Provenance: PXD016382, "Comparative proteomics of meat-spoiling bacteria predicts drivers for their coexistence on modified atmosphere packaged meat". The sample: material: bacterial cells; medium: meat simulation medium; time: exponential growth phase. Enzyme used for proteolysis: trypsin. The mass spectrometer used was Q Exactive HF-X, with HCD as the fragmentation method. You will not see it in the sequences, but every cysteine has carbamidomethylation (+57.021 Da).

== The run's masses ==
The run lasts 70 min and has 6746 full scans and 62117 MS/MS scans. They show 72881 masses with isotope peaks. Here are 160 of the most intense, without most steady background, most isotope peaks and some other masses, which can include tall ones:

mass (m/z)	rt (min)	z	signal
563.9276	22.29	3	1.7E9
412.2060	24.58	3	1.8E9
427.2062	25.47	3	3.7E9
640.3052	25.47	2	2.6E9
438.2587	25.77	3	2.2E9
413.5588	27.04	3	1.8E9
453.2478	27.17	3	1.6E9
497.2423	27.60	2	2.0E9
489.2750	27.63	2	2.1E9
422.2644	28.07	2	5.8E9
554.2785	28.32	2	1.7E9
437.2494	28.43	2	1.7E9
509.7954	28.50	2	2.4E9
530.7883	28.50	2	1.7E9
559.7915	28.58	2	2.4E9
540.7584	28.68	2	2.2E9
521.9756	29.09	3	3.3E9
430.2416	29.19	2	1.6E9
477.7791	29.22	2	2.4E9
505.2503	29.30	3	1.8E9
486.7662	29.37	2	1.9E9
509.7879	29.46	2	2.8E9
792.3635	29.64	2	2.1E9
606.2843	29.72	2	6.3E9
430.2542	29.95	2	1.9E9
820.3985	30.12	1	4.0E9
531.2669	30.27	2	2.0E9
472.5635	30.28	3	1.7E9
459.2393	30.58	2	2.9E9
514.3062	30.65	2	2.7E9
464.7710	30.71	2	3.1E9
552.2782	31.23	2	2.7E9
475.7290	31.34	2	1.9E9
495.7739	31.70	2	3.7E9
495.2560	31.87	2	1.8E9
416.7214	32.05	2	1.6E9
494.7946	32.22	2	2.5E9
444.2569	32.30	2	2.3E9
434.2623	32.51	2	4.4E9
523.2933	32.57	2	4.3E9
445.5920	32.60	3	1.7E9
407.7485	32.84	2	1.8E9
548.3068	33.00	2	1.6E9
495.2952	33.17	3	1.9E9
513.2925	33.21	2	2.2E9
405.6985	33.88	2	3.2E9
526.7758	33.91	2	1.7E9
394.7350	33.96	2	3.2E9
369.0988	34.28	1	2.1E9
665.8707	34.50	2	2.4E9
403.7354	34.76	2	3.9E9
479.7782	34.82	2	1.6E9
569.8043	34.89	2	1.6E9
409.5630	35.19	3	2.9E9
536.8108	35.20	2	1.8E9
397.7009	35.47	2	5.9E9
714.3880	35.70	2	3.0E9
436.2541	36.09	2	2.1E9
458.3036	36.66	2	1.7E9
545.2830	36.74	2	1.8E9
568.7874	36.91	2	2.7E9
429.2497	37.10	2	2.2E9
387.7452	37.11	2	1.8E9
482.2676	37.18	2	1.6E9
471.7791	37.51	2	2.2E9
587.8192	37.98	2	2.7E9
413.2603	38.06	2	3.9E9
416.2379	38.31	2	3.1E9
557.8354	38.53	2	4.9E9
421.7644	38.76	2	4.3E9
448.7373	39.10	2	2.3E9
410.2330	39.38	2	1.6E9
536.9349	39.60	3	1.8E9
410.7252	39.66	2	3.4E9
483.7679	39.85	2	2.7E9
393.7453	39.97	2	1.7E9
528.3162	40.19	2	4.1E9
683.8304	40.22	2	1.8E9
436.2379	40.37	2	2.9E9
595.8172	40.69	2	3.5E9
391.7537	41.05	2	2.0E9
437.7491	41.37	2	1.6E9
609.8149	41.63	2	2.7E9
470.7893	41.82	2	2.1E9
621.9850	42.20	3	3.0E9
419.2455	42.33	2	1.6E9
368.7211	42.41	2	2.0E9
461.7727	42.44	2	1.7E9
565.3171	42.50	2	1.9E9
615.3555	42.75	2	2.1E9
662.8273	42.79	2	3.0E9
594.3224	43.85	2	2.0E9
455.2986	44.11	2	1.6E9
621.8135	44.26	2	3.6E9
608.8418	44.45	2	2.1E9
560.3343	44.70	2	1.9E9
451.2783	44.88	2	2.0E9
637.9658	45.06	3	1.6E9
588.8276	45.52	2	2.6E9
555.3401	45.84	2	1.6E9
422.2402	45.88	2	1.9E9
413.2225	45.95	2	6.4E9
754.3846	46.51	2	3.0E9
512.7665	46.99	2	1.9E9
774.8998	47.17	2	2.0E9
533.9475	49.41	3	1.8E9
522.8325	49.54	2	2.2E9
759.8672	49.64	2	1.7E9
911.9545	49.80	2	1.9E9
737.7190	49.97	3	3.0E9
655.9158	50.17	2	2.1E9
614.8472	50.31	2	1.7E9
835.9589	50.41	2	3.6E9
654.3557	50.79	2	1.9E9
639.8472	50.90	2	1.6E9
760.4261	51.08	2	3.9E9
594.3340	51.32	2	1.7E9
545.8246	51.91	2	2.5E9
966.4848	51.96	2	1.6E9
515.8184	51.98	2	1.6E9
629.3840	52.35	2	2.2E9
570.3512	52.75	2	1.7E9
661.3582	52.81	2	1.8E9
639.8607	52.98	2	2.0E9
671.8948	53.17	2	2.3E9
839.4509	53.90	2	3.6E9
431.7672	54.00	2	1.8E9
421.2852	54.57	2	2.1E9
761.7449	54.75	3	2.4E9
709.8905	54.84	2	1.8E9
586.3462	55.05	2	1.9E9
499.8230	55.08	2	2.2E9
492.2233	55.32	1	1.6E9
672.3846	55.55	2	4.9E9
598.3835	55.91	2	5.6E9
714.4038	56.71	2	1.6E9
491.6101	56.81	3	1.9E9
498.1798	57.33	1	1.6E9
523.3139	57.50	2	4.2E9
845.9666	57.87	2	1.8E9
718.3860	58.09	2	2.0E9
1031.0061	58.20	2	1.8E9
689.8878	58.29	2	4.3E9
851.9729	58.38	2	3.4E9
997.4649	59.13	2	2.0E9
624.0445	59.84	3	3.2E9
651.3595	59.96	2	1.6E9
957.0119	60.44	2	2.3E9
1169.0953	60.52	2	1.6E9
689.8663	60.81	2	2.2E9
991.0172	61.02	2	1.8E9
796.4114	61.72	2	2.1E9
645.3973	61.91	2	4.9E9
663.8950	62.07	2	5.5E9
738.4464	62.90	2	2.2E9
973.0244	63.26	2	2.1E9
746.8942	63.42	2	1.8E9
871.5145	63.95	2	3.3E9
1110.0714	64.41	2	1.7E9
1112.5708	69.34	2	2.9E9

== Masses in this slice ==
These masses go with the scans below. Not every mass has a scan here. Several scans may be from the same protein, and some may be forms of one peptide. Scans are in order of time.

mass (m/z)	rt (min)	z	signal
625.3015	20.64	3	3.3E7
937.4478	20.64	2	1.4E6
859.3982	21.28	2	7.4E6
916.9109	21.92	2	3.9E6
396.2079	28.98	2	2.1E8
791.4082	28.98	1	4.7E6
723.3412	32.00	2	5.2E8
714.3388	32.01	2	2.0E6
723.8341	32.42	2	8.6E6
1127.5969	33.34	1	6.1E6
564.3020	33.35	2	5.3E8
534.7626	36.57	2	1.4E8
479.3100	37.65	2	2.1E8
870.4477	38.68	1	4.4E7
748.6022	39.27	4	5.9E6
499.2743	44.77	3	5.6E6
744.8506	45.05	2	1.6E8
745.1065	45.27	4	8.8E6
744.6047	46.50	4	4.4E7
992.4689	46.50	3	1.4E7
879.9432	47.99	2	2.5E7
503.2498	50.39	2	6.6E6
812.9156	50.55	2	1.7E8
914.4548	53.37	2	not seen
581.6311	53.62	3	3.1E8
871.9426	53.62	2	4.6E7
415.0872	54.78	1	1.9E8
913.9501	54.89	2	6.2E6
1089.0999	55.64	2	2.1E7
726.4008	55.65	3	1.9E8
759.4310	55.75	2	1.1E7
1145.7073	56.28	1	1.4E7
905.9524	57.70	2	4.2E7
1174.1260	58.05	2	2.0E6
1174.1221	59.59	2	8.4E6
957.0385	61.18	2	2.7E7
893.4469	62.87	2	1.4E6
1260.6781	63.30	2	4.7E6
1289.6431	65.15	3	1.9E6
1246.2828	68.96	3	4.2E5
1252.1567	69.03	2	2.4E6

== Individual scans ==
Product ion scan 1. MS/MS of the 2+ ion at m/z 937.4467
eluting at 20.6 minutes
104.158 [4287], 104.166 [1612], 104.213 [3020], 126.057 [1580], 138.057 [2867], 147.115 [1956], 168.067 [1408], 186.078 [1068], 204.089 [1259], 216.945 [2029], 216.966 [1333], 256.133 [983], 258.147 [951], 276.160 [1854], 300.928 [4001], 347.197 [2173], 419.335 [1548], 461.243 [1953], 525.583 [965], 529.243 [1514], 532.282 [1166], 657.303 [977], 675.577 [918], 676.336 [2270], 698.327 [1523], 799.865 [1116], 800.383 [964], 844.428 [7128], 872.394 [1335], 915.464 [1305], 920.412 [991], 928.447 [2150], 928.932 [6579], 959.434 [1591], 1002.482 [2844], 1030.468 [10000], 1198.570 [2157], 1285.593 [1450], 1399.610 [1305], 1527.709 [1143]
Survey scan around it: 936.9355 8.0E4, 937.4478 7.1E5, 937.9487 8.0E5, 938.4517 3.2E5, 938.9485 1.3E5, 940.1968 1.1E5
Interpreted peaks:
147.115	y1
276.160	y2
347.197	y3
676.336	y6
844.428	y8
915.464	y9
1002.482	y10
529.243	b4
657.303	b5
872.394	b7
959.434	b8
1030.468	b9
1198.570	b11
1285.593	b12
1527.709	b14
799.865	b15 2+
258.147	y2-H2O
928.447	p-H2O 2+
928.932	p-NH3 2+
256.133	int(SAP)
ID: RNEEQSQSAPASNQAEK
Reliability: very high, 99%
Alternatives: none

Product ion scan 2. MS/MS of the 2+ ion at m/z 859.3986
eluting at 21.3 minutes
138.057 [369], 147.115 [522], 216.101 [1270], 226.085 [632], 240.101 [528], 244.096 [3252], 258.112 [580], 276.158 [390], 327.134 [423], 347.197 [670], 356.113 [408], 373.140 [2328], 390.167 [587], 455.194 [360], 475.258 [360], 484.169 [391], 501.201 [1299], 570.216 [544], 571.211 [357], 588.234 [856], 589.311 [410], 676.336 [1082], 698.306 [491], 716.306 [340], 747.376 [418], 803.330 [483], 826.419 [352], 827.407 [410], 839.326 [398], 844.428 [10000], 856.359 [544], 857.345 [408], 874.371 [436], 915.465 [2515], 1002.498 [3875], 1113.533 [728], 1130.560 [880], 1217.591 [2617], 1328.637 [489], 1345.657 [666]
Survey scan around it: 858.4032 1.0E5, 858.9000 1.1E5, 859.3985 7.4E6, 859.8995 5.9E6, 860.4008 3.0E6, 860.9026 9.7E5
Compared with scan 1, this peptide measures about 156.10 Da lighter. The peaks in common include scan 1's y1, y2, y3, y6, y8, y9 and y10. Shifted by that mass: that scan's b4 to 373.140 (b3 here), b5 to 501.201 (b4 here), b8 to 803.330 (b7 here), b9 to 874.371 (b8 here).
Interpreted peaks:
147.115	y1
276.158	y2
347.197	y3
475.258	y4
676.336	y6
747.376	y7
844.428	y8
915.465	y9
1002.498	y10
1130.560	y11
1217.591	y12
1345.657	y13
244.096	b2
373.140	b3
501.201	b4
588.234	b5
803.330	b7
874.371	b8
826.419	y8-H2O
827.407	y8-NH3
1113.533	y11-NH3
1328.637	y13-NH3
226.085	b2-H2O
356.113	b3-NH3
484.169	b4-NH3
571.211	b5-NH3
856.359	b8-H2O
857.345	b8-NH3
216.101	a2
240.101	int(EQ-H2O)
258.112	int(EQ)
ID: NEEQSQSAPASNQAEK
Reliability: very high, 99%
Alternatives: none

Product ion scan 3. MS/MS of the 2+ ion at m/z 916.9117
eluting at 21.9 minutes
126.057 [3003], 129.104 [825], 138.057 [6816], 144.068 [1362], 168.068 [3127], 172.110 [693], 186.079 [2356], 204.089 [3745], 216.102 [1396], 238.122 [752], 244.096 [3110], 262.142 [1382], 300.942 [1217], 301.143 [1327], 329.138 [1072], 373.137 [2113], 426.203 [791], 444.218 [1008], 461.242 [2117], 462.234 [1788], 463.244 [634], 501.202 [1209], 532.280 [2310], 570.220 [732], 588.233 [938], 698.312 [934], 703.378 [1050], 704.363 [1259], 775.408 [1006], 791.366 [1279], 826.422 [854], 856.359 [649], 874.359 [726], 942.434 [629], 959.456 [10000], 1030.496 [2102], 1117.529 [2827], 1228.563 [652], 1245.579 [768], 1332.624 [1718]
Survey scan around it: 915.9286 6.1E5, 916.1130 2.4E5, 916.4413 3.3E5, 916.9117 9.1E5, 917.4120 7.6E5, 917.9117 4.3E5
Relative to scan 2, the neutral mass is about 115.03 Da heavier. Recurring here: scan 2's b2, b3, b4, b5 and b8. Moved by the same mass: that scan's y1 to 262.142 (y2 here), y6 to 791.366 (y7 here), y8 to 959.456 (y9 here), y9 to 1030.496 (y10 here), y10 to 1117.529 (y11 here).
Interpreted peaks:
262.142	y2
791.366	y7
959.456	y9
1030.496	y10
1117.529	y11
1245.579	y12
1332.624	y13
244.096	b2
373.137	b3
501.202	b4
588.233	b5
874.359	b8
444.218	y4-H2O
942.434	y9-NH3
1228.563	y12-NH3
570.220	b5-H2O
856.359	b8-H2O
216.102	a2
ID: NEEQSQSAPASNQAEKD
Reliability: very high, 99%
Alternatives: none

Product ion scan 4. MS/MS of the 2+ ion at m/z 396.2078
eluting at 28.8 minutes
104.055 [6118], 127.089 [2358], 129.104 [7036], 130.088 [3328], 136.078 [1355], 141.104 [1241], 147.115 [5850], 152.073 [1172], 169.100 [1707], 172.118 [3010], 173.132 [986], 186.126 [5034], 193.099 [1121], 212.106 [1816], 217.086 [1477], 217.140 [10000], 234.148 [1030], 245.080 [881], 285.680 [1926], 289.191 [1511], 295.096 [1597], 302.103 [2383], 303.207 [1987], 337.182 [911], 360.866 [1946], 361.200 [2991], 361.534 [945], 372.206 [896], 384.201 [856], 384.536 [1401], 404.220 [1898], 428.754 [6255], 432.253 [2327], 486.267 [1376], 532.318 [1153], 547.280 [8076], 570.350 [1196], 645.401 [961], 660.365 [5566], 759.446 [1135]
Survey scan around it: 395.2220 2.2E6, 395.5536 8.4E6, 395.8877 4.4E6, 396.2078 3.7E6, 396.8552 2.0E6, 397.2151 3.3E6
Interpreted peaks:
147.115	y1
303.207	y3
432.253	y4
547.280	y5
660.365	y6
129.104	y1-H2O
130.088	y1-NH3
217.140	a2
217.086	int(DE-CO)
245.080	int(DE)
302.103	int(DEG)
104.055	imm(M)
ID: MIDEGVK
Reliability: very high, 99%
Alternatives: none
Likely co-fragmented peptide: NVDPNLKDAAK (3+), giving y3 289.191, y4 404.220, y5 532.318, y6 645.401, y7 759.446

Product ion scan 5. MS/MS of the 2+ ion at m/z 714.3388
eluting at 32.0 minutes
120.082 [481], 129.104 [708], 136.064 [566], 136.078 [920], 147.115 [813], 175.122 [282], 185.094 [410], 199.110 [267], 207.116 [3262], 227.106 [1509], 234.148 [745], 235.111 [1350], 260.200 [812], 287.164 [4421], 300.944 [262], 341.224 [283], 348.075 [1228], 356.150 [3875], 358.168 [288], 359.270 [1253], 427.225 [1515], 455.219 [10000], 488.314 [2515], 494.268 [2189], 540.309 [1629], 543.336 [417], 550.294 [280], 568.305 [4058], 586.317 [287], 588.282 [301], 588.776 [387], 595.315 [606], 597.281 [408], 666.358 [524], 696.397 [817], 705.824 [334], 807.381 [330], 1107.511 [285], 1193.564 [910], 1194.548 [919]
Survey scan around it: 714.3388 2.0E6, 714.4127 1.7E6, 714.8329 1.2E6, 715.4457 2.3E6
Interpreted peaks:
147.115	y1
234.148	y2
494.268	y4
595.315	y5
666.358	y6
455.219	y8 2+
1193.564	y11
597.281	y11 2+
235.111	b2
129.104	y1-H2O
1107.511	y10-NH3
588.282	y11-H2O 2+
588.776	y11-NH3 2+
207.116	a2
705.824	p-NH3 2+
199.110	int(TP)
120.082	imm(F)
136.078	imm(Y)
ID: SFS[-18.0106]NTNEATPYSK
Reliability: moderate, 70%
Alternatives: SFSNT[-18.0106]NEATPYSK - very low, 15%; SFSNTNE[-18.0106]ATPYSK - very low, 5%
The doubt is over which residue is modified.

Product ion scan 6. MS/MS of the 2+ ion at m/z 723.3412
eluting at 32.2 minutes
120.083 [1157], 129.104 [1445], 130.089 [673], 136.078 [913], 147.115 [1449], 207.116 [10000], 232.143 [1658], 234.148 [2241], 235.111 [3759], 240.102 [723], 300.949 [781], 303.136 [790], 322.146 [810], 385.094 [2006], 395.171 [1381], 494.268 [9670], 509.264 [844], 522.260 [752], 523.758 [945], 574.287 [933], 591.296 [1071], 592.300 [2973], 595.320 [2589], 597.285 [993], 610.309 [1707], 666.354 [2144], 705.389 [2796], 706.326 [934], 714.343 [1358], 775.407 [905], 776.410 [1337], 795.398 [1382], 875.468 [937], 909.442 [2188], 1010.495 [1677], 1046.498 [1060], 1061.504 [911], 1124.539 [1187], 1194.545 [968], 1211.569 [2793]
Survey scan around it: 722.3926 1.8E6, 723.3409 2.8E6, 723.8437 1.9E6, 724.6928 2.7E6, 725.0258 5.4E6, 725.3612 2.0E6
Interpreted peaks:
147.115	y1
234.148	y2
494.268	y4
595.320	y5
666.354	y6
795.398	y7
909.442	y8
1010.495	y9
1124.539	y10
1211.569	y11
235.111	b2
322.146	b3
129.104	y1-H2O
130.089	y1-NH3
1194.545	y11-NH3
597.285	y11-H2O 2+
207.116	a2
714.343	p-H2O 2+
303.136	int(SNT)
120.083	imm(F)
136.078	imm(Y)
ID: SFSNTNEATPYSK
Reliability: very high, 99%
Alternatives: none

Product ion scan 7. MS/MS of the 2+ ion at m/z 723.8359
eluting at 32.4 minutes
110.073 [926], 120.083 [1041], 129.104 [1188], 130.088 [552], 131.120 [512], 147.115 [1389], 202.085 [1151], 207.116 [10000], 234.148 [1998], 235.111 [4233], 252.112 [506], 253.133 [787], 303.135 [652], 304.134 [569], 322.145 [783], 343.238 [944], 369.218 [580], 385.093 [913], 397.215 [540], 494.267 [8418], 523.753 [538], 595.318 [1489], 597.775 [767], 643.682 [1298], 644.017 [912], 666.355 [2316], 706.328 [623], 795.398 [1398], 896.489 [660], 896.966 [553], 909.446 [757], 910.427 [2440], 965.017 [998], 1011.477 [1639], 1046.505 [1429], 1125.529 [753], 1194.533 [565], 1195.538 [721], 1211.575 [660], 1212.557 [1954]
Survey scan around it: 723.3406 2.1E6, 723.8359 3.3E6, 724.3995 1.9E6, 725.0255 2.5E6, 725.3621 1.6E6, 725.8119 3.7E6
Relative to scan 6, the neutral mass is about 0.99 Da heavier. Shared peaks include scan 6's b2, b3, y1, y2, y4, y5, y6 and y7. Shifted by that mass: that scan's y8 to 910.427, y9 to 1011.477, y10 to 1125.529, y11 to 1212.557.
Interpreted peaks:
147.115	y1
234.148	y2
397.215	y3
494.267	y4
595.318	y5
666.355	y6
795.398	y7
910.427	y8
1011.477	y9
1125.529	y10
1212.557	y11
235.111	b2
322.145	b3
129.104	y1-H2O
130.088	y1-NH3
1194.533	y11-H2O
1195.538	y11-NH3
597.775	y11-H2O 2+
304.134	b3-H2O
207.116	a2
202.085	int(SN)
303.135	int(SNT)
120.083	imm(F)
ID: SFSNTN[+0.9840]EATPYSK
Reliability: very high, 98%
Alternatives: none

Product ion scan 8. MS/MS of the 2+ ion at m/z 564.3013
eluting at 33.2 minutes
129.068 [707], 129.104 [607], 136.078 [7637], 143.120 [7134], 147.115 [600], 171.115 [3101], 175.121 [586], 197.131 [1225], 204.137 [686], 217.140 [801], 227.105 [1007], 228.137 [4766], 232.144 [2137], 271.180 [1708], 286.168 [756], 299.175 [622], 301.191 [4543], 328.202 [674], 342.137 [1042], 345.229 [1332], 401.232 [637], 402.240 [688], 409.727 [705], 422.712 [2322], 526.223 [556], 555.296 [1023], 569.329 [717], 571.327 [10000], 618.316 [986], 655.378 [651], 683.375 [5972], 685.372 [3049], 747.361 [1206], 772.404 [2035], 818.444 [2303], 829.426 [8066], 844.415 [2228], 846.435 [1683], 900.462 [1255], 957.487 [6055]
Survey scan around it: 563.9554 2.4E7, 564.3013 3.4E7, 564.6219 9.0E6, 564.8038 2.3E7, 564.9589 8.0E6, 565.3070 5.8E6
Interpreted peaks:
175.121	y1
232.144	y2
345.229	y3
571.327	y5
685.372	y6
772.404	y7
829.426	y8
900.462	y9
957.487	y10
171.115	b2
228.137	b3
299.175	b4
328.202	y3-NH3
143.120	a2
271.180	a4
555.296	p-H2O 2+
129.068	int(GA)
227.105	int(PE)
ID: GLGAGSNPEIGR
Reliability: very high, 99%
Alternatives: none
Likely co-fragmented peptide: MIRPANYPEDTTPGK (3+), giving y1 147.115, y2 204.137, y3 301.191, y4 402.240, b5 569.329, y6 618.316, b6 683.375, y7 747.361, y8 844.415, b7 846.435

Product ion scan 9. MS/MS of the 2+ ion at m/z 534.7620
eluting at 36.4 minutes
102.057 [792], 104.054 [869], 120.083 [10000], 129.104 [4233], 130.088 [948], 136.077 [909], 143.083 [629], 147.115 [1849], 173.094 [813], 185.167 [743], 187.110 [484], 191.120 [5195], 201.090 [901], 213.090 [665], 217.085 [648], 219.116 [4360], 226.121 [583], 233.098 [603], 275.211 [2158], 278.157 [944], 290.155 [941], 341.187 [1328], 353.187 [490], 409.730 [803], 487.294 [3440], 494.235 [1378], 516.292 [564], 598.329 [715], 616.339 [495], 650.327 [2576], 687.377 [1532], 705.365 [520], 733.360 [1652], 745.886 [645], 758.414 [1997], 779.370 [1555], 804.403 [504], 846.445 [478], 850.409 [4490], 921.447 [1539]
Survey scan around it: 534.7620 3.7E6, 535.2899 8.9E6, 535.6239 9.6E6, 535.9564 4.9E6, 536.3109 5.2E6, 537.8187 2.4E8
Interpreted peaks:
147.115	y1
278.157	y2
494.235	y4
650.327	y6
779.370	y7
850.409	y8
921.447	y9
219.116	b2
290.155	b3
129.104	y1-H2O
130.088	y1-NH3
191.120	a2
143.083	int(AA)
173.094	int(AE-CO)
187.110	int(VS)
201.090	int(AE)
217.085	int(SE)
102.057	imm(E)
104.054	imm(M)
120.083	imm(F)
ID: FAAEGVSEMK
Reliability: very high, 99%
Alternatives: none

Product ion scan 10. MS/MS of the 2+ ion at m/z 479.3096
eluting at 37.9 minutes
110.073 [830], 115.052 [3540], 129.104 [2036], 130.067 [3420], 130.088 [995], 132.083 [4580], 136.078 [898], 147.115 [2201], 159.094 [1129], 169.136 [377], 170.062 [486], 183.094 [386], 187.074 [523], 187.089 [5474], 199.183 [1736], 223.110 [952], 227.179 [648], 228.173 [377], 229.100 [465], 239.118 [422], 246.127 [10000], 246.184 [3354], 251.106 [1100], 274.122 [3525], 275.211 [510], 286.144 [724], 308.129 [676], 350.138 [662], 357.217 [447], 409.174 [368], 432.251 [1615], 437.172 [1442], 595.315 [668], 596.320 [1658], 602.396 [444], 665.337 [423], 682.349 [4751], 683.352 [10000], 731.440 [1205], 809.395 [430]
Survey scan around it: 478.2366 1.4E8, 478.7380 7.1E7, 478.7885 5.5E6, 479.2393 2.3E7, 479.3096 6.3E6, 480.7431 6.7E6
Interpreted peaks:
147.115	y1
275.211	y2
602.396	y5
731.440	y6
227.179	b2
129.104	y1-H2O
130.088	y1-NH3
357.217	y6-H2O 2+
199.183	a2
ID: LLEIVDKK
Reliability: high, 90%
Alternatives: none

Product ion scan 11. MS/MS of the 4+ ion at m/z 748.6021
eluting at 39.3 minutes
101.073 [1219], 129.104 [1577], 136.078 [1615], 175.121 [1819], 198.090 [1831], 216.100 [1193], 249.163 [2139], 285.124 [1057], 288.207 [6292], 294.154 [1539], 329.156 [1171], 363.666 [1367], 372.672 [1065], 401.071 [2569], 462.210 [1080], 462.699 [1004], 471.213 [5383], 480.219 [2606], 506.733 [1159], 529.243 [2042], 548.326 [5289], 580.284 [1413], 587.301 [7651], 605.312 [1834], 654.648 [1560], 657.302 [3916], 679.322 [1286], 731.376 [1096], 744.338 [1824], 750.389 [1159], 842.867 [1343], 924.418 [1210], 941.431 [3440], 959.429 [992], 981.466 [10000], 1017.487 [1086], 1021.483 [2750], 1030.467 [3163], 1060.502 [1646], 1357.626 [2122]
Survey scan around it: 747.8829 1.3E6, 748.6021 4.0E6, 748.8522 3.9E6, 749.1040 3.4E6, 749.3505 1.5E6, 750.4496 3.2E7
Interpreted peaks:
175.121	y1
288.207	y2
605.312	y4
1021.483	y8
981.466	y17 2+
654.648	y17 3+
1060.502	y19 2+
529.243	b4
657.302	b5
329.156	b5 2+
744.338	b6
372.672	b6 2+
959.429	b8
480.219	b8 2+
1030.467	b9
587.301	y4-H2O
294.154	y4-H2O 2+
363.666	b6-H2O 2+
471.213	b8-H2O 2+
506.733	b9-H2O 2+
198.090	int(QS-H2O)
216.100	int(QS)
101.073	imm(Q)
ID: RNEEQSQSAPASNQAEKDPFGDW[+15.9949]DIR
Reliability: low, 40%
Alternatives: other - low, 60%

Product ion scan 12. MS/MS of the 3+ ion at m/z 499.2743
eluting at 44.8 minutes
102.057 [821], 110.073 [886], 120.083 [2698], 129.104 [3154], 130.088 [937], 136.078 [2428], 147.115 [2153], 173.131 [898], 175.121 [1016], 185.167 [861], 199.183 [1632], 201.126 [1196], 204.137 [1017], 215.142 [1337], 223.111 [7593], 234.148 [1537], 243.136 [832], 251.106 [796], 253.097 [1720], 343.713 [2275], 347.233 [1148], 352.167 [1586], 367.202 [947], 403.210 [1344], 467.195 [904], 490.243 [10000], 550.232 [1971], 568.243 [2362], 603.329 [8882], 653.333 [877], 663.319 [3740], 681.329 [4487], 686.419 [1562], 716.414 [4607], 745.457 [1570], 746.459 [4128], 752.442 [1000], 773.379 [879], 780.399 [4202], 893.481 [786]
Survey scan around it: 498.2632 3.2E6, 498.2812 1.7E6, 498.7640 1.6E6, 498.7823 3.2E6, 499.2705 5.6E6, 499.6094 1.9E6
Interpreted peaks:
175.121	y1
403.210	y3
490.243	y4
603.329	y5
716.414	y6
253.097	b2
352.167	b3
467.195	b4
568.243	b5
681.329	b6
780.399	b7
893.481	b8
550.232	b5-H2O
663.319	b6-H2O
653.333	a6
173.131	int(IS-CO)
201.126	int(IS)
215.142	int(TL)
110.073	imm(H)
ID: DHVDTLVIISNNR
Reliability: very high, 99%
Alternatives: none

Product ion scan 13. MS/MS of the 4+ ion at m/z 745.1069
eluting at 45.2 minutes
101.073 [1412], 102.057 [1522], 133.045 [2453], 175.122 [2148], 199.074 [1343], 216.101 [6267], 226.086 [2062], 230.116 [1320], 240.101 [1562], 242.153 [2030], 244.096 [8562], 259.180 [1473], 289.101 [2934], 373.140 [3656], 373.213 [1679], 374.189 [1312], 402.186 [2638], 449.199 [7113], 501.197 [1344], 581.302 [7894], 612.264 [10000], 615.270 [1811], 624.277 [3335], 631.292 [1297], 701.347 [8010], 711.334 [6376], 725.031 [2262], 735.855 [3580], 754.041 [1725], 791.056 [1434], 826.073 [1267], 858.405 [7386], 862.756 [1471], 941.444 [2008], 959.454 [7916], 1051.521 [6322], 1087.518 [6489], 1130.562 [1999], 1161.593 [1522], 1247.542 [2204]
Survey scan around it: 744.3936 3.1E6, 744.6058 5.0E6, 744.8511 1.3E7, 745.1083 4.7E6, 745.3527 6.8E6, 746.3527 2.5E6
Interpreted peaks:
175.122	y1
373.213	y5 2+
1161.593	y9
581.302	y9 2+
1051.521	y18 2+
701.347	y18 3+
725.031	y19 3+
1130.562	y20 2+
754.041	y20 3+
244.096	b2
373.140	b3
501.197	b4
226.086	b2-H2O
216.101	a2
101.073	imm(Q)
102.057	imm(E)
ID: NEEQSQSAPASNQAEKDPFGDWDIRR at M+2
Reliability: high, 90%
Alternatives: none

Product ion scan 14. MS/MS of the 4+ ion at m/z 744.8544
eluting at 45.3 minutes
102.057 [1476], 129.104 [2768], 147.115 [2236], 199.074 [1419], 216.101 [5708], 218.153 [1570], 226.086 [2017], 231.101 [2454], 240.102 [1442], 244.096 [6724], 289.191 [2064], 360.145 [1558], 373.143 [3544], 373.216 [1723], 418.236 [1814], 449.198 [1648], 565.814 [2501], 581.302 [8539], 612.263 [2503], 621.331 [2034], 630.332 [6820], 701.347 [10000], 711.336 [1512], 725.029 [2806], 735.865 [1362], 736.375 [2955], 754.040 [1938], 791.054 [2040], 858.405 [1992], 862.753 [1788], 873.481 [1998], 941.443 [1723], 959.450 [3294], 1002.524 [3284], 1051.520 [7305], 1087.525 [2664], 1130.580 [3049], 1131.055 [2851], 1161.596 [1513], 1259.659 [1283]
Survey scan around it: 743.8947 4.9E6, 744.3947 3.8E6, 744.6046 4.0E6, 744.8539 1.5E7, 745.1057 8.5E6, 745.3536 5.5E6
Interpreted peaks:
373.216	y5 2+
1161.596	y9
581.302	y9 2+
1051.520	y18 2+
701.347	y18 3+
725.029	y19 3+
754.040	y20 3+
244.096	b2
373.143	b3
226.086	b2-H2O
216.101	a2
102.057	imm(E)
ID: NEEQSQSAPASNQAEKDPFGDWDIRR at M+1
Reliability: high, 85%
Alternatives: other - very low, 15%

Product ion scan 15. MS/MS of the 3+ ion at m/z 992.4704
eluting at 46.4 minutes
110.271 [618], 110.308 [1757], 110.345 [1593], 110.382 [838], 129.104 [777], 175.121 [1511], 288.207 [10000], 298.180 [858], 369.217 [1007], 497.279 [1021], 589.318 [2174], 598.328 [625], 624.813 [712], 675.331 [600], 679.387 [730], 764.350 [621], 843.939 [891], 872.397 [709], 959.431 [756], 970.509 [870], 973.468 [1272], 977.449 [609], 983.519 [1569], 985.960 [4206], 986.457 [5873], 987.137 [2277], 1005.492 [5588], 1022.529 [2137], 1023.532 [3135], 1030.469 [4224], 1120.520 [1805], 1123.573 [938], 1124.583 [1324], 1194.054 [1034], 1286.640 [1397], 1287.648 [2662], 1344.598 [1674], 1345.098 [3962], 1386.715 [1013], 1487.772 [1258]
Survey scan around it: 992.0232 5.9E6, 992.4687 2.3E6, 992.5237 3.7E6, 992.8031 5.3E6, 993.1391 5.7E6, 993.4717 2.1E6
Against scan 1, this peptide measures about 1101.51 Da heavier. The peaks in common include scan 1's b7, b8 and b9.
Interpreted peaks:
175.121	y1
288.207	y2
589.318	y4
1005.492	y8
1120.520	y9
624.813	y10 2+
973.468	y17 2+
872.397	b7
959.431	b8
1030.469	b9
764.350	b14 2+
985.960	b18 2+
1194.054	b22 2+
1344.598	b24 2+
977.449	b18-NH3 2+
986.457	p-H2O 3+
1345.098	b24 2+ M+1
ID: RNEEQSQSAPASNQAEKDPFGDWDIR
Reliability: high, 90%
Alternatives: none
Likely co-fragmented peptide: TPVAQTVYTPHLGEWQR (2+), giving b3 298.180, b4 369.217, b5 497.279, b6 598.328, y5 675.331, y8 1022.529, y9 1123.573, y10 1286.640

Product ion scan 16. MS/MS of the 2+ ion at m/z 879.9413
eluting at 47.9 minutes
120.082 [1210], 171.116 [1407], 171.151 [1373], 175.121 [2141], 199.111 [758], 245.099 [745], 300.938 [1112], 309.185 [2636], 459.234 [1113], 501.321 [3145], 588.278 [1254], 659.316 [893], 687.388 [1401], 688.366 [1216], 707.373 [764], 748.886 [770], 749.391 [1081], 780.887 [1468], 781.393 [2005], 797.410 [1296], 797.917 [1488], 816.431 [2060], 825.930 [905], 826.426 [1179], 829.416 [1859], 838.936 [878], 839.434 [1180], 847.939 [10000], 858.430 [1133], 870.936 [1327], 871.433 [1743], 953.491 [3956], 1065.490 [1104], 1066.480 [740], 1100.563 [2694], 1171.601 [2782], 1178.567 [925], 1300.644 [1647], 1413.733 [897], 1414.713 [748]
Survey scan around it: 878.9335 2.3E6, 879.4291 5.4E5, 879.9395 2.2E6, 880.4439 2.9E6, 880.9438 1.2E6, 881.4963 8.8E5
Interpreted peaks:
175.121	y1
501.321	y4
687.388	y6
816.431	y7
953.491	y8
1100.563	y9
1171.601	y10
1300.644	y11
1413.733	y12
707.373	y12 2+
780.887	y13 2+
829.416	y14 2+
199.111	b2
459.234	b4
588.278	b5
659.316	b6
748.886	y13-CH4SO 2+
797.410	y14-CH4SO 2+
171.116	a2
847.939	p-CH4SO 2+
870.936	p-H2O 2+
871.433	p-NH3 2+
245.099	int(PM[+15.9949])
120.082	imm(F)
749.391	y13-CH4SO 2+ M+1
781.393	y13 2+ M+1
797.917	y14-CH4SO 2+ M+1
ID: TPM[+15.9949]LEAFHEADNVLR
Reliability: very high, 99%
Alternatives: none

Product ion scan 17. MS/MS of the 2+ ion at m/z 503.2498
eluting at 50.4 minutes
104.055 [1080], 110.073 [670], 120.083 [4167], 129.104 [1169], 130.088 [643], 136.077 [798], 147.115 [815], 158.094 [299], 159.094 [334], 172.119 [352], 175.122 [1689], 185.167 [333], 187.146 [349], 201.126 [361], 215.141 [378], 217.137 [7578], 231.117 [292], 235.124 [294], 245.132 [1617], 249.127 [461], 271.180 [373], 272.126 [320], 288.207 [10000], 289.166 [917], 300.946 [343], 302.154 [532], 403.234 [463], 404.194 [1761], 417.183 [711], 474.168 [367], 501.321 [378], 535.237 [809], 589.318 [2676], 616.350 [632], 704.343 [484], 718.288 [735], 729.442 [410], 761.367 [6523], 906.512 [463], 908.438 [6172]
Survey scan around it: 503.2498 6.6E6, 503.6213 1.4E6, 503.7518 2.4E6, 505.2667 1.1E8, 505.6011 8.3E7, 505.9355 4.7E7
Relative to scan 15, this peptide measures about 1969.90 Da lighter. Recurring here: that scan's y1, y2 and y4.
Interpreted peaks:
175.122	y1
288.207	y2
403.234	y3
589.318	y4
704.343	y5
761.367	y6
908.438	y7
245.132	b2
302.154	b3
417.183	b4
718.288	b6
158.094	y1-NH3
271.180	y2-NH3
217.137	a2
474.168	int(GDWD)
120.083	imm(F)
159.094	imm(W)
ID: PFGDWDIR
Reliability: very high, 99%
Alternatives: none

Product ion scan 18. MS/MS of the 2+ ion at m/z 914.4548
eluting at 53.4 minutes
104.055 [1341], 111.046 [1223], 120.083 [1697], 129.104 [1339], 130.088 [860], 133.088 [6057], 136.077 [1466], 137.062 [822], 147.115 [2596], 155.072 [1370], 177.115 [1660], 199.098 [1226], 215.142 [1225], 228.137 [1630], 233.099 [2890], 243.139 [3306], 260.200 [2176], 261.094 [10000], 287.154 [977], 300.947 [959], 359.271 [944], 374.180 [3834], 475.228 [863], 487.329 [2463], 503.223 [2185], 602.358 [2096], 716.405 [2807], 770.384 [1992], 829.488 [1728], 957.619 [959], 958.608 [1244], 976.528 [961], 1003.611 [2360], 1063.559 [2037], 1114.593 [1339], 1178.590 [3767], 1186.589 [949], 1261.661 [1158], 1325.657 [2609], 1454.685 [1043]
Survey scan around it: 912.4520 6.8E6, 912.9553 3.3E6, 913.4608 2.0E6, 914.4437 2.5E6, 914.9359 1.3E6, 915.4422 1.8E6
Interpreted peaks:
147.115	y1
260.200	y2
359.271	y3
487.329	y5
602.358	y6
716.405	y7
829.488	y8
976.528	y9
1063.559	y10
1178.590	y11
1325.657	y12
261.094	b2
374.180	b3
503.223	b4
129.104	y1-H2O
130.088	y1-NH3
1114.593	y11-CH4SO
1261.661	y12-CH4SO
233.099	a2
475.228	a4
215.142	int(EL-CO)
228.137	int(IN)
243.139	int(EL)
104.055	imm(M)
120.083	imm(F)
ID: MELEFDSM[+15.9949]INN[+0.9840]GAVIK
Reliability: high, 90%
Alternatives: none

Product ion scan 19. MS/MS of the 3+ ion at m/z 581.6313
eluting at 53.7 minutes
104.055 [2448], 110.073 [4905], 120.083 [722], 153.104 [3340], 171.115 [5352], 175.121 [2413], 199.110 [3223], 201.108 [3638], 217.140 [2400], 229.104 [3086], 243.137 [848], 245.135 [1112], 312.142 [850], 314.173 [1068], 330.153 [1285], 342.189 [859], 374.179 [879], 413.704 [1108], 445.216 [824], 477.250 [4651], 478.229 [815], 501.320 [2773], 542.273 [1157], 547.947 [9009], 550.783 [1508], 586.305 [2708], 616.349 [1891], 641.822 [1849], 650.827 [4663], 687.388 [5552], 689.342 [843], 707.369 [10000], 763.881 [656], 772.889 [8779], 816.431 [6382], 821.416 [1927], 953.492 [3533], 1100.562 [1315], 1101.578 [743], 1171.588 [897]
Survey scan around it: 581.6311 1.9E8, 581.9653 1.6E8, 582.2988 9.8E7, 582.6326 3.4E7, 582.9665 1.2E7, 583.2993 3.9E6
Compared with scan 16, the neutral mass is about 16.00 Da lighter. Shared peaks include scan 16's b2, y1, y4, y6, y7, y8, y9 and y12 2+. Shifted by that mass, divided by the ion's charge: that scan's y13 2+ to 772.889, y14 2+ to 821.416.
Interpreted peaks:
175.121	y1
501.320	y4
616.349	y5
687.388	y6
816.431	y7
953.492	y8
477.250	y8 2+
1100.562	y9
550.783	y9 2+
586.305	y10 2+
650.827	y11 2+
707.369	y12 2+
772.889	y13 2+
821.416	y14 2+
547.947	y14 3+
199.110	b2
330.153	b3
542.273	y9-NH3 2+
641.822	y11-H2O 2+
763.881	y13-H2O 2+
312.142	b3-H2O
171.115	a2
201.108	int(PM-CO)
217.140	int(ML-CO)
229.104	int(PM)
243.137	int(LE)
245.135	int(ML)
314.173	int(LEA)
342.189	int(PML)
374.179	int(MLE)
445.216	int(MLEA)
689.342	int(PMLEAF)
104.055	imm(M)
110.073	imm(H)
120.083	imm(F)
ID: TPMLEAFHEADNVLR
Reliability: very high, 99%
Alternatives: none

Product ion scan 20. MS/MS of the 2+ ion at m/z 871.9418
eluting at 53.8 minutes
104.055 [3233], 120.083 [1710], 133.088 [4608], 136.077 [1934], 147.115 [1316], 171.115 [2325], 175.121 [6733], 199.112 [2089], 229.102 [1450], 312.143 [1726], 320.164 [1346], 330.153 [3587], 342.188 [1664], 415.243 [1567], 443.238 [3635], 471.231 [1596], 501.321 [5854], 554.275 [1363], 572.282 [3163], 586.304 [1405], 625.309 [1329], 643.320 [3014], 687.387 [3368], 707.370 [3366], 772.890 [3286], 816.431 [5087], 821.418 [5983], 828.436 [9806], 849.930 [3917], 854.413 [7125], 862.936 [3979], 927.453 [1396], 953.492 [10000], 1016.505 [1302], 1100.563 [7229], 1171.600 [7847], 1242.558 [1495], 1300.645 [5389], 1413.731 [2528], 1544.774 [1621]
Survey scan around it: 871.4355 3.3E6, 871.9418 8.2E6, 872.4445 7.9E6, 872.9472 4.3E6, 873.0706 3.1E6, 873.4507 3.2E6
Same neutral mass as scan 19, at another charge and at about the same time. The peaks in common include that scan's y6, y7, y8, y9, y10 2+, y12 2+, y13 2+ and y14 2+.
Interpreted peaks:
175.121	y1
501.321	y4
687.387	y6
816.431	y7
953.492	y8
1100.563	y9
1171.600	y10
586.304	y10 2+
1300.645	y11
1413.731	y12
707.370	y12 2+
1544.774	y13
772.890	y13 2+
821.418	y14 2+
199.112	b2
330.153	b3
443.238	b4
572.282	b5
643.320	b6
927.453	b8
1242.558	b11
312.143	b3-H2O
554.275	b5-H2O
625.309	b6-H2O
171.115	a2
415.243	a4
862.936	p-H2O 2+
229.102	int(PM)
342.188	int(PML)
471.231	int(PMLE)
104.055	imm(M)
120.083	imm(F)
ID: TPMLEAFHEADNVLR
Reliability: very high, 99%
Alternatives: none

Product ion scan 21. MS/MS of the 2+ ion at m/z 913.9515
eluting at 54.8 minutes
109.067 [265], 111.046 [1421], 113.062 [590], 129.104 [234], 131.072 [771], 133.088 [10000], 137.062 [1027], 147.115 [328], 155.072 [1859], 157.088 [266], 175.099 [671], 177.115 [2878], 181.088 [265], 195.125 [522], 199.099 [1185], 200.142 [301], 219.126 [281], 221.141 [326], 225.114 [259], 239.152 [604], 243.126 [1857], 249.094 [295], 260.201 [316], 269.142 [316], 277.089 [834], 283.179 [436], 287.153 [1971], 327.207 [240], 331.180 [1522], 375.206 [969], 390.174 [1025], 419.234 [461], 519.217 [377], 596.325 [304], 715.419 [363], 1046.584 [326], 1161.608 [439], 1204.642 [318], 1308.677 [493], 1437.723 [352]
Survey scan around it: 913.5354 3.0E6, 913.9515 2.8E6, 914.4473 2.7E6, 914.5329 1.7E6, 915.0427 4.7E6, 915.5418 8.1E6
Interpreted peaks:
147.115	y1
260.201	y2
715.419	y7
1046.584	y10
1161.608	y11
1308.677	y12
1437.723	y13
277.089	b2
390.174	b3
519.217	b4
129.104	y1-H2O
249.094	a2
ID: M[+15.9949]ELEFDSMINNGAVIK
Reliability: high, 90%
Alternatives: none

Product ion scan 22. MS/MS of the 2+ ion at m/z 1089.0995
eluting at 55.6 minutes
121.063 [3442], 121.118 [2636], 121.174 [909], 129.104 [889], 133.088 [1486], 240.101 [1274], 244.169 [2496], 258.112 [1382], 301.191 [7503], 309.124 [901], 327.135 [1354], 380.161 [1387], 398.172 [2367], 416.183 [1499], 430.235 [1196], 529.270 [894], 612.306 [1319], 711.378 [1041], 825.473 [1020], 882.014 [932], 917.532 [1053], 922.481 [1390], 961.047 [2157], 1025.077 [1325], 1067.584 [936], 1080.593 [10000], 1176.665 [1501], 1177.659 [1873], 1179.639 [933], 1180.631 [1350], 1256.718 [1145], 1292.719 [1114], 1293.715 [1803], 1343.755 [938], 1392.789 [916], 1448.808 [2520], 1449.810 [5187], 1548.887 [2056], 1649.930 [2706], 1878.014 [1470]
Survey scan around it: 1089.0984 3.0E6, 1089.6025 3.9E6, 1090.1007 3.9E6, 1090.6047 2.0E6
Interpreted peaks:
244.169	y2
301.191	y3
430.235	y4
922.481	y8
1179.639	y10
1292.719	y11
1448.808	y13
258.112	b2
416.183	b4
529.270	b5
129.104	y1-H2O
240.101	b2-H2O
327.135	b3-H2O
398.172	b4-H2O
612.306	b6-H2O
711.378	b7-H2O
1080.593	p-NH3 2+
ID: EQSALTVGVITRPFTFEGPK
Reliability: very high, 99%
Alternatives: none

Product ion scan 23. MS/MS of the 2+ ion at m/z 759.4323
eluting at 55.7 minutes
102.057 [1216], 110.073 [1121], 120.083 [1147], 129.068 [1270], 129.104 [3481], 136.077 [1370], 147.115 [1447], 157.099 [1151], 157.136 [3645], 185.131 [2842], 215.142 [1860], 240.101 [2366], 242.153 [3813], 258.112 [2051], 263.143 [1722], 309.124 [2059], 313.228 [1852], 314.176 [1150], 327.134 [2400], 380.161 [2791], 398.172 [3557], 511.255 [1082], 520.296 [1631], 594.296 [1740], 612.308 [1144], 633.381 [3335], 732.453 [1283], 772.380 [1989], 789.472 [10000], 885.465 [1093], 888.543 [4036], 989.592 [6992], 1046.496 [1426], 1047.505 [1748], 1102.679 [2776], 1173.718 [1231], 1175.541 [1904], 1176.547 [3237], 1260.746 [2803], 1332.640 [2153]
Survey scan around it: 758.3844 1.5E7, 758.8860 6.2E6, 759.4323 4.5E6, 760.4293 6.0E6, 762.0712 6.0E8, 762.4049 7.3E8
Against scan 22, this peptide measures about 659.33 Da lighter. Shared peaks include scan 22's b2. Shifted by that mass: scan 22's y8 to 263.143 (y2 here), y10 to 520.296 (y4 here), y11 to 633.381 (y5 here), y13 to 789.472 (y7 here).
Interpreted peaks:
263.143	y2
520.296	y4
633.381	y5
732.453	y6
789.472	y7
888.543	y8
989.592	y9
1102.679	y10
1173.718	y11
1260.746	y12
258.112	b2
240.101	b2-H2O
327.134	b3-H2O
398.172	b4-H2O
511.255	b5-H2O
612.308	b6-H2O
102.057	a1
129.104	int(VG-CO)
157.099	int(VG)
157.136	int(AL-CO)
185.131	int(AL)
215.142	int(LT)
120.083	imm(F)
ID: EQSALTVGVITRPF
Reliability: very high, 99%
Alternatives: none

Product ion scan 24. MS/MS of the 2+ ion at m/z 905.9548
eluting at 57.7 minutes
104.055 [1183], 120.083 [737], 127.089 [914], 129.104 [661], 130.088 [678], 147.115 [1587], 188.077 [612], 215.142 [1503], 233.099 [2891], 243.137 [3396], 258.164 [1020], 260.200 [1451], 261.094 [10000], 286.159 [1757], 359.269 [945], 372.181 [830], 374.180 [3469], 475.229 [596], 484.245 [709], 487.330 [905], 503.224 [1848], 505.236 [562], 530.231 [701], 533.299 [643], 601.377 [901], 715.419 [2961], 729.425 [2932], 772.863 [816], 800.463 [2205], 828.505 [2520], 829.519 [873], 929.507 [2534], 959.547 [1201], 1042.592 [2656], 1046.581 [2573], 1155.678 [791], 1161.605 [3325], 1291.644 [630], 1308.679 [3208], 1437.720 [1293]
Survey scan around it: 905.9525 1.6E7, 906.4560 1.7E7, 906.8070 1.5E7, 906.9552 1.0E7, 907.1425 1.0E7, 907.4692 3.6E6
Relative to scan 21, this peptide measures about 15.99 Da lighter. The peaks in common include scan 21's y1, y2, y7, y10, y11, y12 and y13. Shifted by that mass: that scan's b2 to 261.094, b3 to 374.180, b4 to 503.224.
Interpreted peaks:
147.115	y1
260.200	y2
359.269	y3
487.330	y5
601.377	y6
715.419	y7
828.505	y8
959.547	y9
1046.581	y10
1161.605	y11
1308.679	y12
1437.720	y13
261.094	b2
374.180	b3
503.224	b4
129.104	y1-H2O
130.088	y1-NH3
1291.644	y12-NH3
233.099	a2
475.229	a4
215.142	int(EL-CO)
243.137	int(EL)
372.181	int(ELE)
505.236	int(LEFD)
104.055	imm(M)
120.083	imm(F)
ID: MELEFDSMINNGAVIK
Reliability: very high, 99%
Alternatives: none
Likely co-fragmented peptide: VWEDIQKDFENGTIIEAPVTDAVK (3+), giving b2 286.159, b4 530.231, y5 533.299, y7 729.425, y8 800.463, y9 929.507, y10 1042.592, y11 1155.678

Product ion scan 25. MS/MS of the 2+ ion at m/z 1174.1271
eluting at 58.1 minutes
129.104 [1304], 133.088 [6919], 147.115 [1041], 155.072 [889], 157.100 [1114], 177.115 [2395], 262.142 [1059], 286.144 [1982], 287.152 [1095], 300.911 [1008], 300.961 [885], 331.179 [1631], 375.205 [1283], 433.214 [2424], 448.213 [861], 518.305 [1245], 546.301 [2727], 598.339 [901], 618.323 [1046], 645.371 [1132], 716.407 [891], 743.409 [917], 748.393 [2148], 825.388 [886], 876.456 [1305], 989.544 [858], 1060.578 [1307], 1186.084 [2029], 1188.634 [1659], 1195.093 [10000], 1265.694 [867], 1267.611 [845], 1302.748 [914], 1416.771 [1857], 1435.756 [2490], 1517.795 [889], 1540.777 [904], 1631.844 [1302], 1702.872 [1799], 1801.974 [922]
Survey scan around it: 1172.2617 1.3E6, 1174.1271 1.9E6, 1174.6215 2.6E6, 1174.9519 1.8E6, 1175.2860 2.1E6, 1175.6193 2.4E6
Interpreted peaks:
147.115	y1
748.393	y7
876.456	y8
989.544	y9
1060.578	y10
1188.634	y11
1517.795	y14
1631.844	y15
1702.872	y16
157.100	b2
286.144	b3
433.214	b4
546.301	b5
645.371	b6
716.407	b7
129.104	a2
518.305	a5
ID: GVEFIVANTDIQALQSSNAEIK
Reliability: very high, 99%
Alternatives: none

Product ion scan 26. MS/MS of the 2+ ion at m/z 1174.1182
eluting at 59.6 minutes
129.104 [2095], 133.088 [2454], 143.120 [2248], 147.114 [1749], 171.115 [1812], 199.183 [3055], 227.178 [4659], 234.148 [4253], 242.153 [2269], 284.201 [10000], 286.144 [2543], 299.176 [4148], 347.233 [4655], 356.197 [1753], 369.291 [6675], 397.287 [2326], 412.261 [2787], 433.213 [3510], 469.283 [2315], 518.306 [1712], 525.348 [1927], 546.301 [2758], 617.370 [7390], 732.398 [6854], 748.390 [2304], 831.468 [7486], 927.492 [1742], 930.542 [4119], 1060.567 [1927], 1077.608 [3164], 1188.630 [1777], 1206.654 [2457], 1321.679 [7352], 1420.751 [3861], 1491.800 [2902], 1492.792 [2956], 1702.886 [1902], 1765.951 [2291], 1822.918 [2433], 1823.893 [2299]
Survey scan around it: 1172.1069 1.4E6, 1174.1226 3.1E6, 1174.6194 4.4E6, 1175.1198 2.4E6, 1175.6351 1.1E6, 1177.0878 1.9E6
Same precursor as scan 25. Recurring here: scan 25's b3, b4, b5, y1, y7, y10, y11 and y16.
Interpreted peaks:
147.114	y1
748.390	y7
1060.567	y10
1188.630	y11
1702.886	y16
286.144	b3
433.213	b4
546.301	b5
129.104	a2
518.306	a5
ID: GVEFIVANTDIQALQSSNAEIK
Reliability: high, 90%
Alternatives: none

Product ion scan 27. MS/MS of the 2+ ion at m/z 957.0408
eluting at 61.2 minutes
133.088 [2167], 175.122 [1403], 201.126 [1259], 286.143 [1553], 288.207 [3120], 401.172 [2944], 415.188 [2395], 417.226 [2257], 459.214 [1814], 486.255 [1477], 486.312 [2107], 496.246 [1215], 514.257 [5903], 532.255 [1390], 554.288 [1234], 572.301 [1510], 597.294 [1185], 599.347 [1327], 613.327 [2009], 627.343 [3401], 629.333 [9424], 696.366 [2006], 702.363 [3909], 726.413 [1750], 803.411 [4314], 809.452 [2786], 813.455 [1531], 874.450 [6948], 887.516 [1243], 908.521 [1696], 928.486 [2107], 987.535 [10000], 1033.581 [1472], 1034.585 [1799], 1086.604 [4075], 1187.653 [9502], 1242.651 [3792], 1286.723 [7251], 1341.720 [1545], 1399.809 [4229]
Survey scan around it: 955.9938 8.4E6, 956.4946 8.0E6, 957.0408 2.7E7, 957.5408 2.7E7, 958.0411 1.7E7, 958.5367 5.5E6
Interpreted peaks:
175.122	y1
417.226	y3
532.255	y4
702.363	y6
803.411	y7
874.450	y8
987.535	y9
1086.604	y10
1187.653	y11
1286.723	y12
1399.809	y13
286.143	b3
415.188	b4
514.257	b5
627.343	b6
726.413	b7
496.246	b5-H2O
809.452	b8-H2O
908.521	b9-H2O
599.347	a6
401.172	int(GDEV)
ID: LGDEVIVTVIATGIDNQR
Reliability: high, 90%
Alternatives: none
Likely co-fragmented peptide: TVEELVSNLDAIPEDIR (2+), giving b2 201.126, y2 288.207, b4 459.214, b5 572.301, y5 629.333, y7 813.455, y8 928.486, y11 1242.651, y12 1341.720

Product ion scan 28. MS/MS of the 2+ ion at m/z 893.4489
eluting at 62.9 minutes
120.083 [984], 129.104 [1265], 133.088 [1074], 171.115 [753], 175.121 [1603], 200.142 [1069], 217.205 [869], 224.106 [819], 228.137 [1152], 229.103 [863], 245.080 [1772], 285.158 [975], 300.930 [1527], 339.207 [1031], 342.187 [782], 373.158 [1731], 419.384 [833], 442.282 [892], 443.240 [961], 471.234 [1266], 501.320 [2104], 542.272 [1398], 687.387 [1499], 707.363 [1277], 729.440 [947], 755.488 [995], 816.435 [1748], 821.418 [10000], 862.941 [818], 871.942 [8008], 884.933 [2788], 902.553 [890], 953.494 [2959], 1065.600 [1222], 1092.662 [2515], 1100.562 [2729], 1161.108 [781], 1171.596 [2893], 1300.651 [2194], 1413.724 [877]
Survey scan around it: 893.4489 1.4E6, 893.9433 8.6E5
Against scan 19, the neutral mass is about 43.01 Da heavier. The peaks in common include scan 19's y1, y4, y6, y7, y8, y9, y12 2+ and y14 2+. Moved by the same mass: scan 19's b3 to 373.158.
Interpreted peaks:
175.121	y1
501.320	y4
687.387	y6
816.435	y7
953.494	y8
1100.562	y9
1171.596	y10
1300.651	y11
1413.724	y12
707.363	y12 2+
821.418	y14 2+
373.158	b3
542.272	y9-NH3 2+
224.106	b2-H2O
884.933	p-NH3 2+
229.103	int(PM)
342.187	int(PML)
471.234	int(PMLE)
120.083	imm(F)
ID: [+43.0058]-TPMLEAFHEADNVLR
Reliability: high, 90%
Alternatives: none

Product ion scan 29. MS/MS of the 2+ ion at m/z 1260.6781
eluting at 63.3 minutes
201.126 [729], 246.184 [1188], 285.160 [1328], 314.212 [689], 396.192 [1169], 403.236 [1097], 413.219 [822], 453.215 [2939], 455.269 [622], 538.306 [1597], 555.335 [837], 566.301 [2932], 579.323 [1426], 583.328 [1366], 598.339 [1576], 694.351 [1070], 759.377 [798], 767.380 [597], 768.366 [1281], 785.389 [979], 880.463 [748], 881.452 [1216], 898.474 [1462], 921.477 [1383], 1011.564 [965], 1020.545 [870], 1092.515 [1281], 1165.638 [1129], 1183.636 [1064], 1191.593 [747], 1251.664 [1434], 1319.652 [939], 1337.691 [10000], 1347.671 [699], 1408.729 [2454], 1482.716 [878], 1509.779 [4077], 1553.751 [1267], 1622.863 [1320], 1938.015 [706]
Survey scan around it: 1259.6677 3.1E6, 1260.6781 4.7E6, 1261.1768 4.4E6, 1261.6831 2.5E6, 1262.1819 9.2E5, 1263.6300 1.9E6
Interpreted peaks:
246.184	y2
579.323	y5
694.351	y6
921.477	y8
1020.545	y9
1337.691	y12
1408.729	y13
1509.779	y14
1622.863	y15
1938.015	y18
285.160	b3
413.219	b4
583.328	b6
785.389	b8
898.474	b9
1011.564	b10
1183.636	b12
396.192	b4-NH3
453.215	b5-NH3
566.301	b6-NH3
767.380	b8-H2O
768.366	b8-NH3
880.463	b9-H2O
881.452	b9-NH3
1165.638	b12-H2O
555.335	a6
1251.664	p-H2O 2+
201.126	int(IS)
ID: QGVQGISDLITAPGYVNLDFADVK
Reliability: high, 90%
Alternatives: none

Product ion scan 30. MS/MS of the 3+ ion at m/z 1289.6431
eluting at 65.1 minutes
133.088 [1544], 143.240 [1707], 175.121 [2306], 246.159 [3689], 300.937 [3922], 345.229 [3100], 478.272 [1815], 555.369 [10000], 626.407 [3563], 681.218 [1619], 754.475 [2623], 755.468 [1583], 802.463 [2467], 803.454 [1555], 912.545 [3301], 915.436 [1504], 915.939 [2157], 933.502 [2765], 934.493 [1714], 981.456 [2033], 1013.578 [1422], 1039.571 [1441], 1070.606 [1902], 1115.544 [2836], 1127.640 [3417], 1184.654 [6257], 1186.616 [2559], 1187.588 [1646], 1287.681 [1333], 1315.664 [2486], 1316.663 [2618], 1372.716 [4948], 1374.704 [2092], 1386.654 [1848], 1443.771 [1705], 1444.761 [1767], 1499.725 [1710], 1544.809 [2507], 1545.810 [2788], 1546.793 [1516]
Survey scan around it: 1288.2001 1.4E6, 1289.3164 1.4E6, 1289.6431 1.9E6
Interpreted peaks:
175.121	y1
246.159	y2
345.229	y3
555.369	y5
626.407	y6
912.545	y10
1013.578	y11
1070.606	y12
1127.640	y13
1184.654	y14
1372.716	y16
1544.809	y18
1115.544	b10
1386.654	b13
915.436	b18 2+
915.939	b18 2+ M+1
1545.810	y18 M+1
ID: KAAEESEEQIAEALSGADMIFVTAGMGGGTGTGAAPIVAR at M+3
Reliability: high, 90%
Alternatives: none

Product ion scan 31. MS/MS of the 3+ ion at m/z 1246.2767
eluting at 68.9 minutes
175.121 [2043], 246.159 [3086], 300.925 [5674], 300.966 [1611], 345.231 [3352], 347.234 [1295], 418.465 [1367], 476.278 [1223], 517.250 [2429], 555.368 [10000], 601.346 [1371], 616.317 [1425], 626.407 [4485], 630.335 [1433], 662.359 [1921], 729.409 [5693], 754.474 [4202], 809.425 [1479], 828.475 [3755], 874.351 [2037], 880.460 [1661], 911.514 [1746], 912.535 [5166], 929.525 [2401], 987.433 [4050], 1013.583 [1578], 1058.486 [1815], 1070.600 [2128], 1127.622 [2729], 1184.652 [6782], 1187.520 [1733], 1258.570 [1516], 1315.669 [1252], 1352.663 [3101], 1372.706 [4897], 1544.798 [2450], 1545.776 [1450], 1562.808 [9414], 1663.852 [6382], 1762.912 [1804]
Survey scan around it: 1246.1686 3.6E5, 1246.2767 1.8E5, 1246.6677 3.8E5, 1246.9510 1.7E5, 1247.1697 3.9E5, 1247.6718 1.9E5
Interpreted peaks:
175.121	y1
246.159	y2
345.231	y3
555.368	y5
626.407	y6
754.474	y8
912.535	y10
1013.583	y11
1070.600	y12
1127.622	y13
1184.652	y14
1372.706	y16
1544.798	y18
874.351	b8
987.433	b9
1058.486	b10
1187.520	b11
1258.570	b12
ID: AAEESEEQIAEALSGADMIFVTAGMGGGTGTGAAPIVAR at M+1
Reliability: high, 90%
Alternatives: none

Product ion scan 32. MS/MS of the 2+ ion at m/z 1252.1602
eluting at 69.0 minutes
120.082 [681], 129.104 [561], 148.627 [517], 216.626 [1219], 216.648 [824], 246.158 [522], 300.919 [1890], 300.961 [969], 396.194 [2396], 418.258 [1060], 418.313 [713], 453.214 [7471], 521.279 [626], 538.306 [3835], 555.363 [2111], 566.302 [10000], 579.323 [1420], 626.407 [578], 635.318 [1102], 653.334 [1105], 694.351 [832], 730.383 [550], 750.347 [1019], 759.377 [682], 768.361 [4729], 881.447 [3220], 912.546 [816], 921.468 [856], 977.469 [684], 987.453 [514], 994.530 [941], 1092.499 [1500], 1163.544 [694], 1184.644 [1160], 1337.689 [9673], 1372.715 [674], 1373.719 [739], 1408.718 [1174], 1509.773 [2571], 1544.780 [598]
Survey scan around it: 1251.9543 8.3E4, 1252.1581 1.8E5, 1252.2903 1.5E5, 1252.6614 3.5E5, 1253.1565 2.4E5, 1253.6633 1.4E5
Against scan 29, the neutral mass is about 17.04 Da lighter. The peaks in common include that scan's y5, y6, y8, y12, y13 and y14. Moved by the same mass: scan 29's b4 to 396.194, b6 to 566.302, b8 to 768.361, b9 to 881.447, b10 to 994.530.
Interpreted peaks:
579.323	y5
694.351	y6
921.468	y8
1337.689	y12
1408.718	y13
1509.773	y14
396.194	b4
453.214	b5
566.302	b6
653.334	b7
768.361	b8
881.447	b9
994.530	b10
129.104	y1-H2O
635.318	b7-H2O
750.347	b8-H2O
538.306	a6
120.082	imm(F)
ID: [-17.0265]-QGVQGISDLITAPGYVNLDFADVK
Reliability: very high, 99%
Alternatives: none

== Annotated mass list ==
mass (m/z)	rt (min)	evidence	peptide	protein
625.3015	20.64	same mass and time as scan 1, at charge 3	RNEEQSQSAPASNQAEK	ftsZ
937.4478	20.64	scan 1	RNEEQSQSAPASNQAEK	ftsZ
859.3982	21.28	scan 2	NEEQSQSAPASNQAEK	ftsZ
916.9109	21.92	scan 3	NEEQSQSAPASNQAEKD	ftsZ
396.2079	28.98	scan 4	MIDEGVK	ftsZ
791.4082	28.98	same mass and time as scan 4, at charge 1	MIDEGVK	ftsZ
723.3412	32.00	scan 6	SFSNTNEATPYSK	ftsZ
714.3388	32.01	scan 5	SFS[-18.0106]NTNEATPYSK (site uncertain)	ftsZ
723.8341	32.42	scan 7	SFSNTN[+0.9840]EATPYSK	ftsZ
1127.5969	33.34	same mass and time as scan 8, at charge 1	GLGAGSNPEIGR	ftsZ
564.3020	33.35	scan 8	GLGAGSNPEIGR	ftsZ
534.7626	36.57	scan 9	FAAEGVSEMK	ftsZ
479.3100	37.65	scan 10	LLEIVDKK	ftsZ
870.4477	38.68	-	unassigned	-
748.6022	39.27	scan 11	RNEEQSQSAPASNQAEKDPFGDW[+15.9949]DIR (only a guess)	ftsZ, if the peptide is right
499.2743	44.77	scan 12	DHVDTLVIISNNR	ftsZ
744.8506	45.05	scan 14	NEEQSQSAPASNQAEKDPFGDWDIRR at M+1	ftsZ
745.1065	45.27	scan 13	NEEQSQSAPASNQAEKDPFGDWDIRR at M+2	ftsZ
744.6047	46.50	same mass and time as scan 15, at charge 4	RNEEQSQSAPASNQAEKDPFGDWDIR	ftsZ
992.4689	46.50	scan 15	RNEEQSQSAPASNQAEKDPFGDWDIR	ftsZ
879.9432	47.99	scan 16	TPM[+15.9949]LEAFHEADNVLR	ftsZ
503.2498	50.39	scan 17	PFGDWDIR	ftsZ
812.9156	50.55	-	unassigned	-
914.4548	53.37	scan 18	MELEFDSM[+15.9949]INN[+0.9840]GAVIK	ftsZ
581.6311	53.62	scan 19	TPMLEAFHEADNVLR	ftsZ
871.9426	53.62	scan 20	TPMLEAFHEADNVLR	ftsZ
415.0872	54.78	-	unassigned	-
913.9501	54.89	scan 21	M[+15.9949]ELEFDSMINNGAVIK	ftsZ
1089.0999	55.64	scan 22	EQSALTVGVITRPFTFEGPK	ftsZ
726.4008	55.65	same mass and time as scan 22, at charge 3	EQSALTVGVITRPFTFEGPK	ftsZ
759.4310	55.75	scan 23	EQSALTVGVITRPF	ftsZ
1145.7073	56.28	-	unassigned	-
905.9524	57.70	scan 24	MELEFDSMINNGAVIK	ftsZ
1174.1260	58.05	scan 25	GVEFIVANTDIQALQSSNAEIK	ftsZ
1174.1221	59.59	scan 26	GVEFIVANTDIQALQSSNAEIK	ftsZ
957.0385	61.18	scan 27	LGDEVIVTVIATGIDNQR	ftsZ
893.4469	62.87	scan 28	[+43.0058]-TPMLEAFHEADNVLR	ftsZ
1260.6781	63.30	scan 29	QGVQGISDLITAPGYVNLDFADVK	ftsZ
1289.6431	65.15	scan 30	KAAEESEEQIAEALSGADMIFVTAGMGGGTGTGAAPIVAR at M+3	ftsZ
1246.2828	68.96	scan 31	AAEESEEQIAEALSGADMIFVTAGMGGGTGTGAAPIVAR at M+1	ftsZ
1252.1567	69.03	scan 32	[-17.0265]-QGVQGISDLITAPGYVNLDFADVK	ftsZ

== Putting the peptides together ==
- Scans 1, 2, 3, 4, 5, 6, 7, 8, 9, 10, 12, 13, 14, 15, 16, 17, 18, 19, 20, 21, 22, 23, 24, 25, 26, 27, 28, 29, 30, 31 and 32: 21 peptides of Cell division protein FtsZ (ftsZ, A0AAW8R9A9). These scans cover residues 1-16, 31-59, 69-120, 124-143, 147-216, 303-320 and 333-372 of its 423 residues. Scan 11 may belong here too.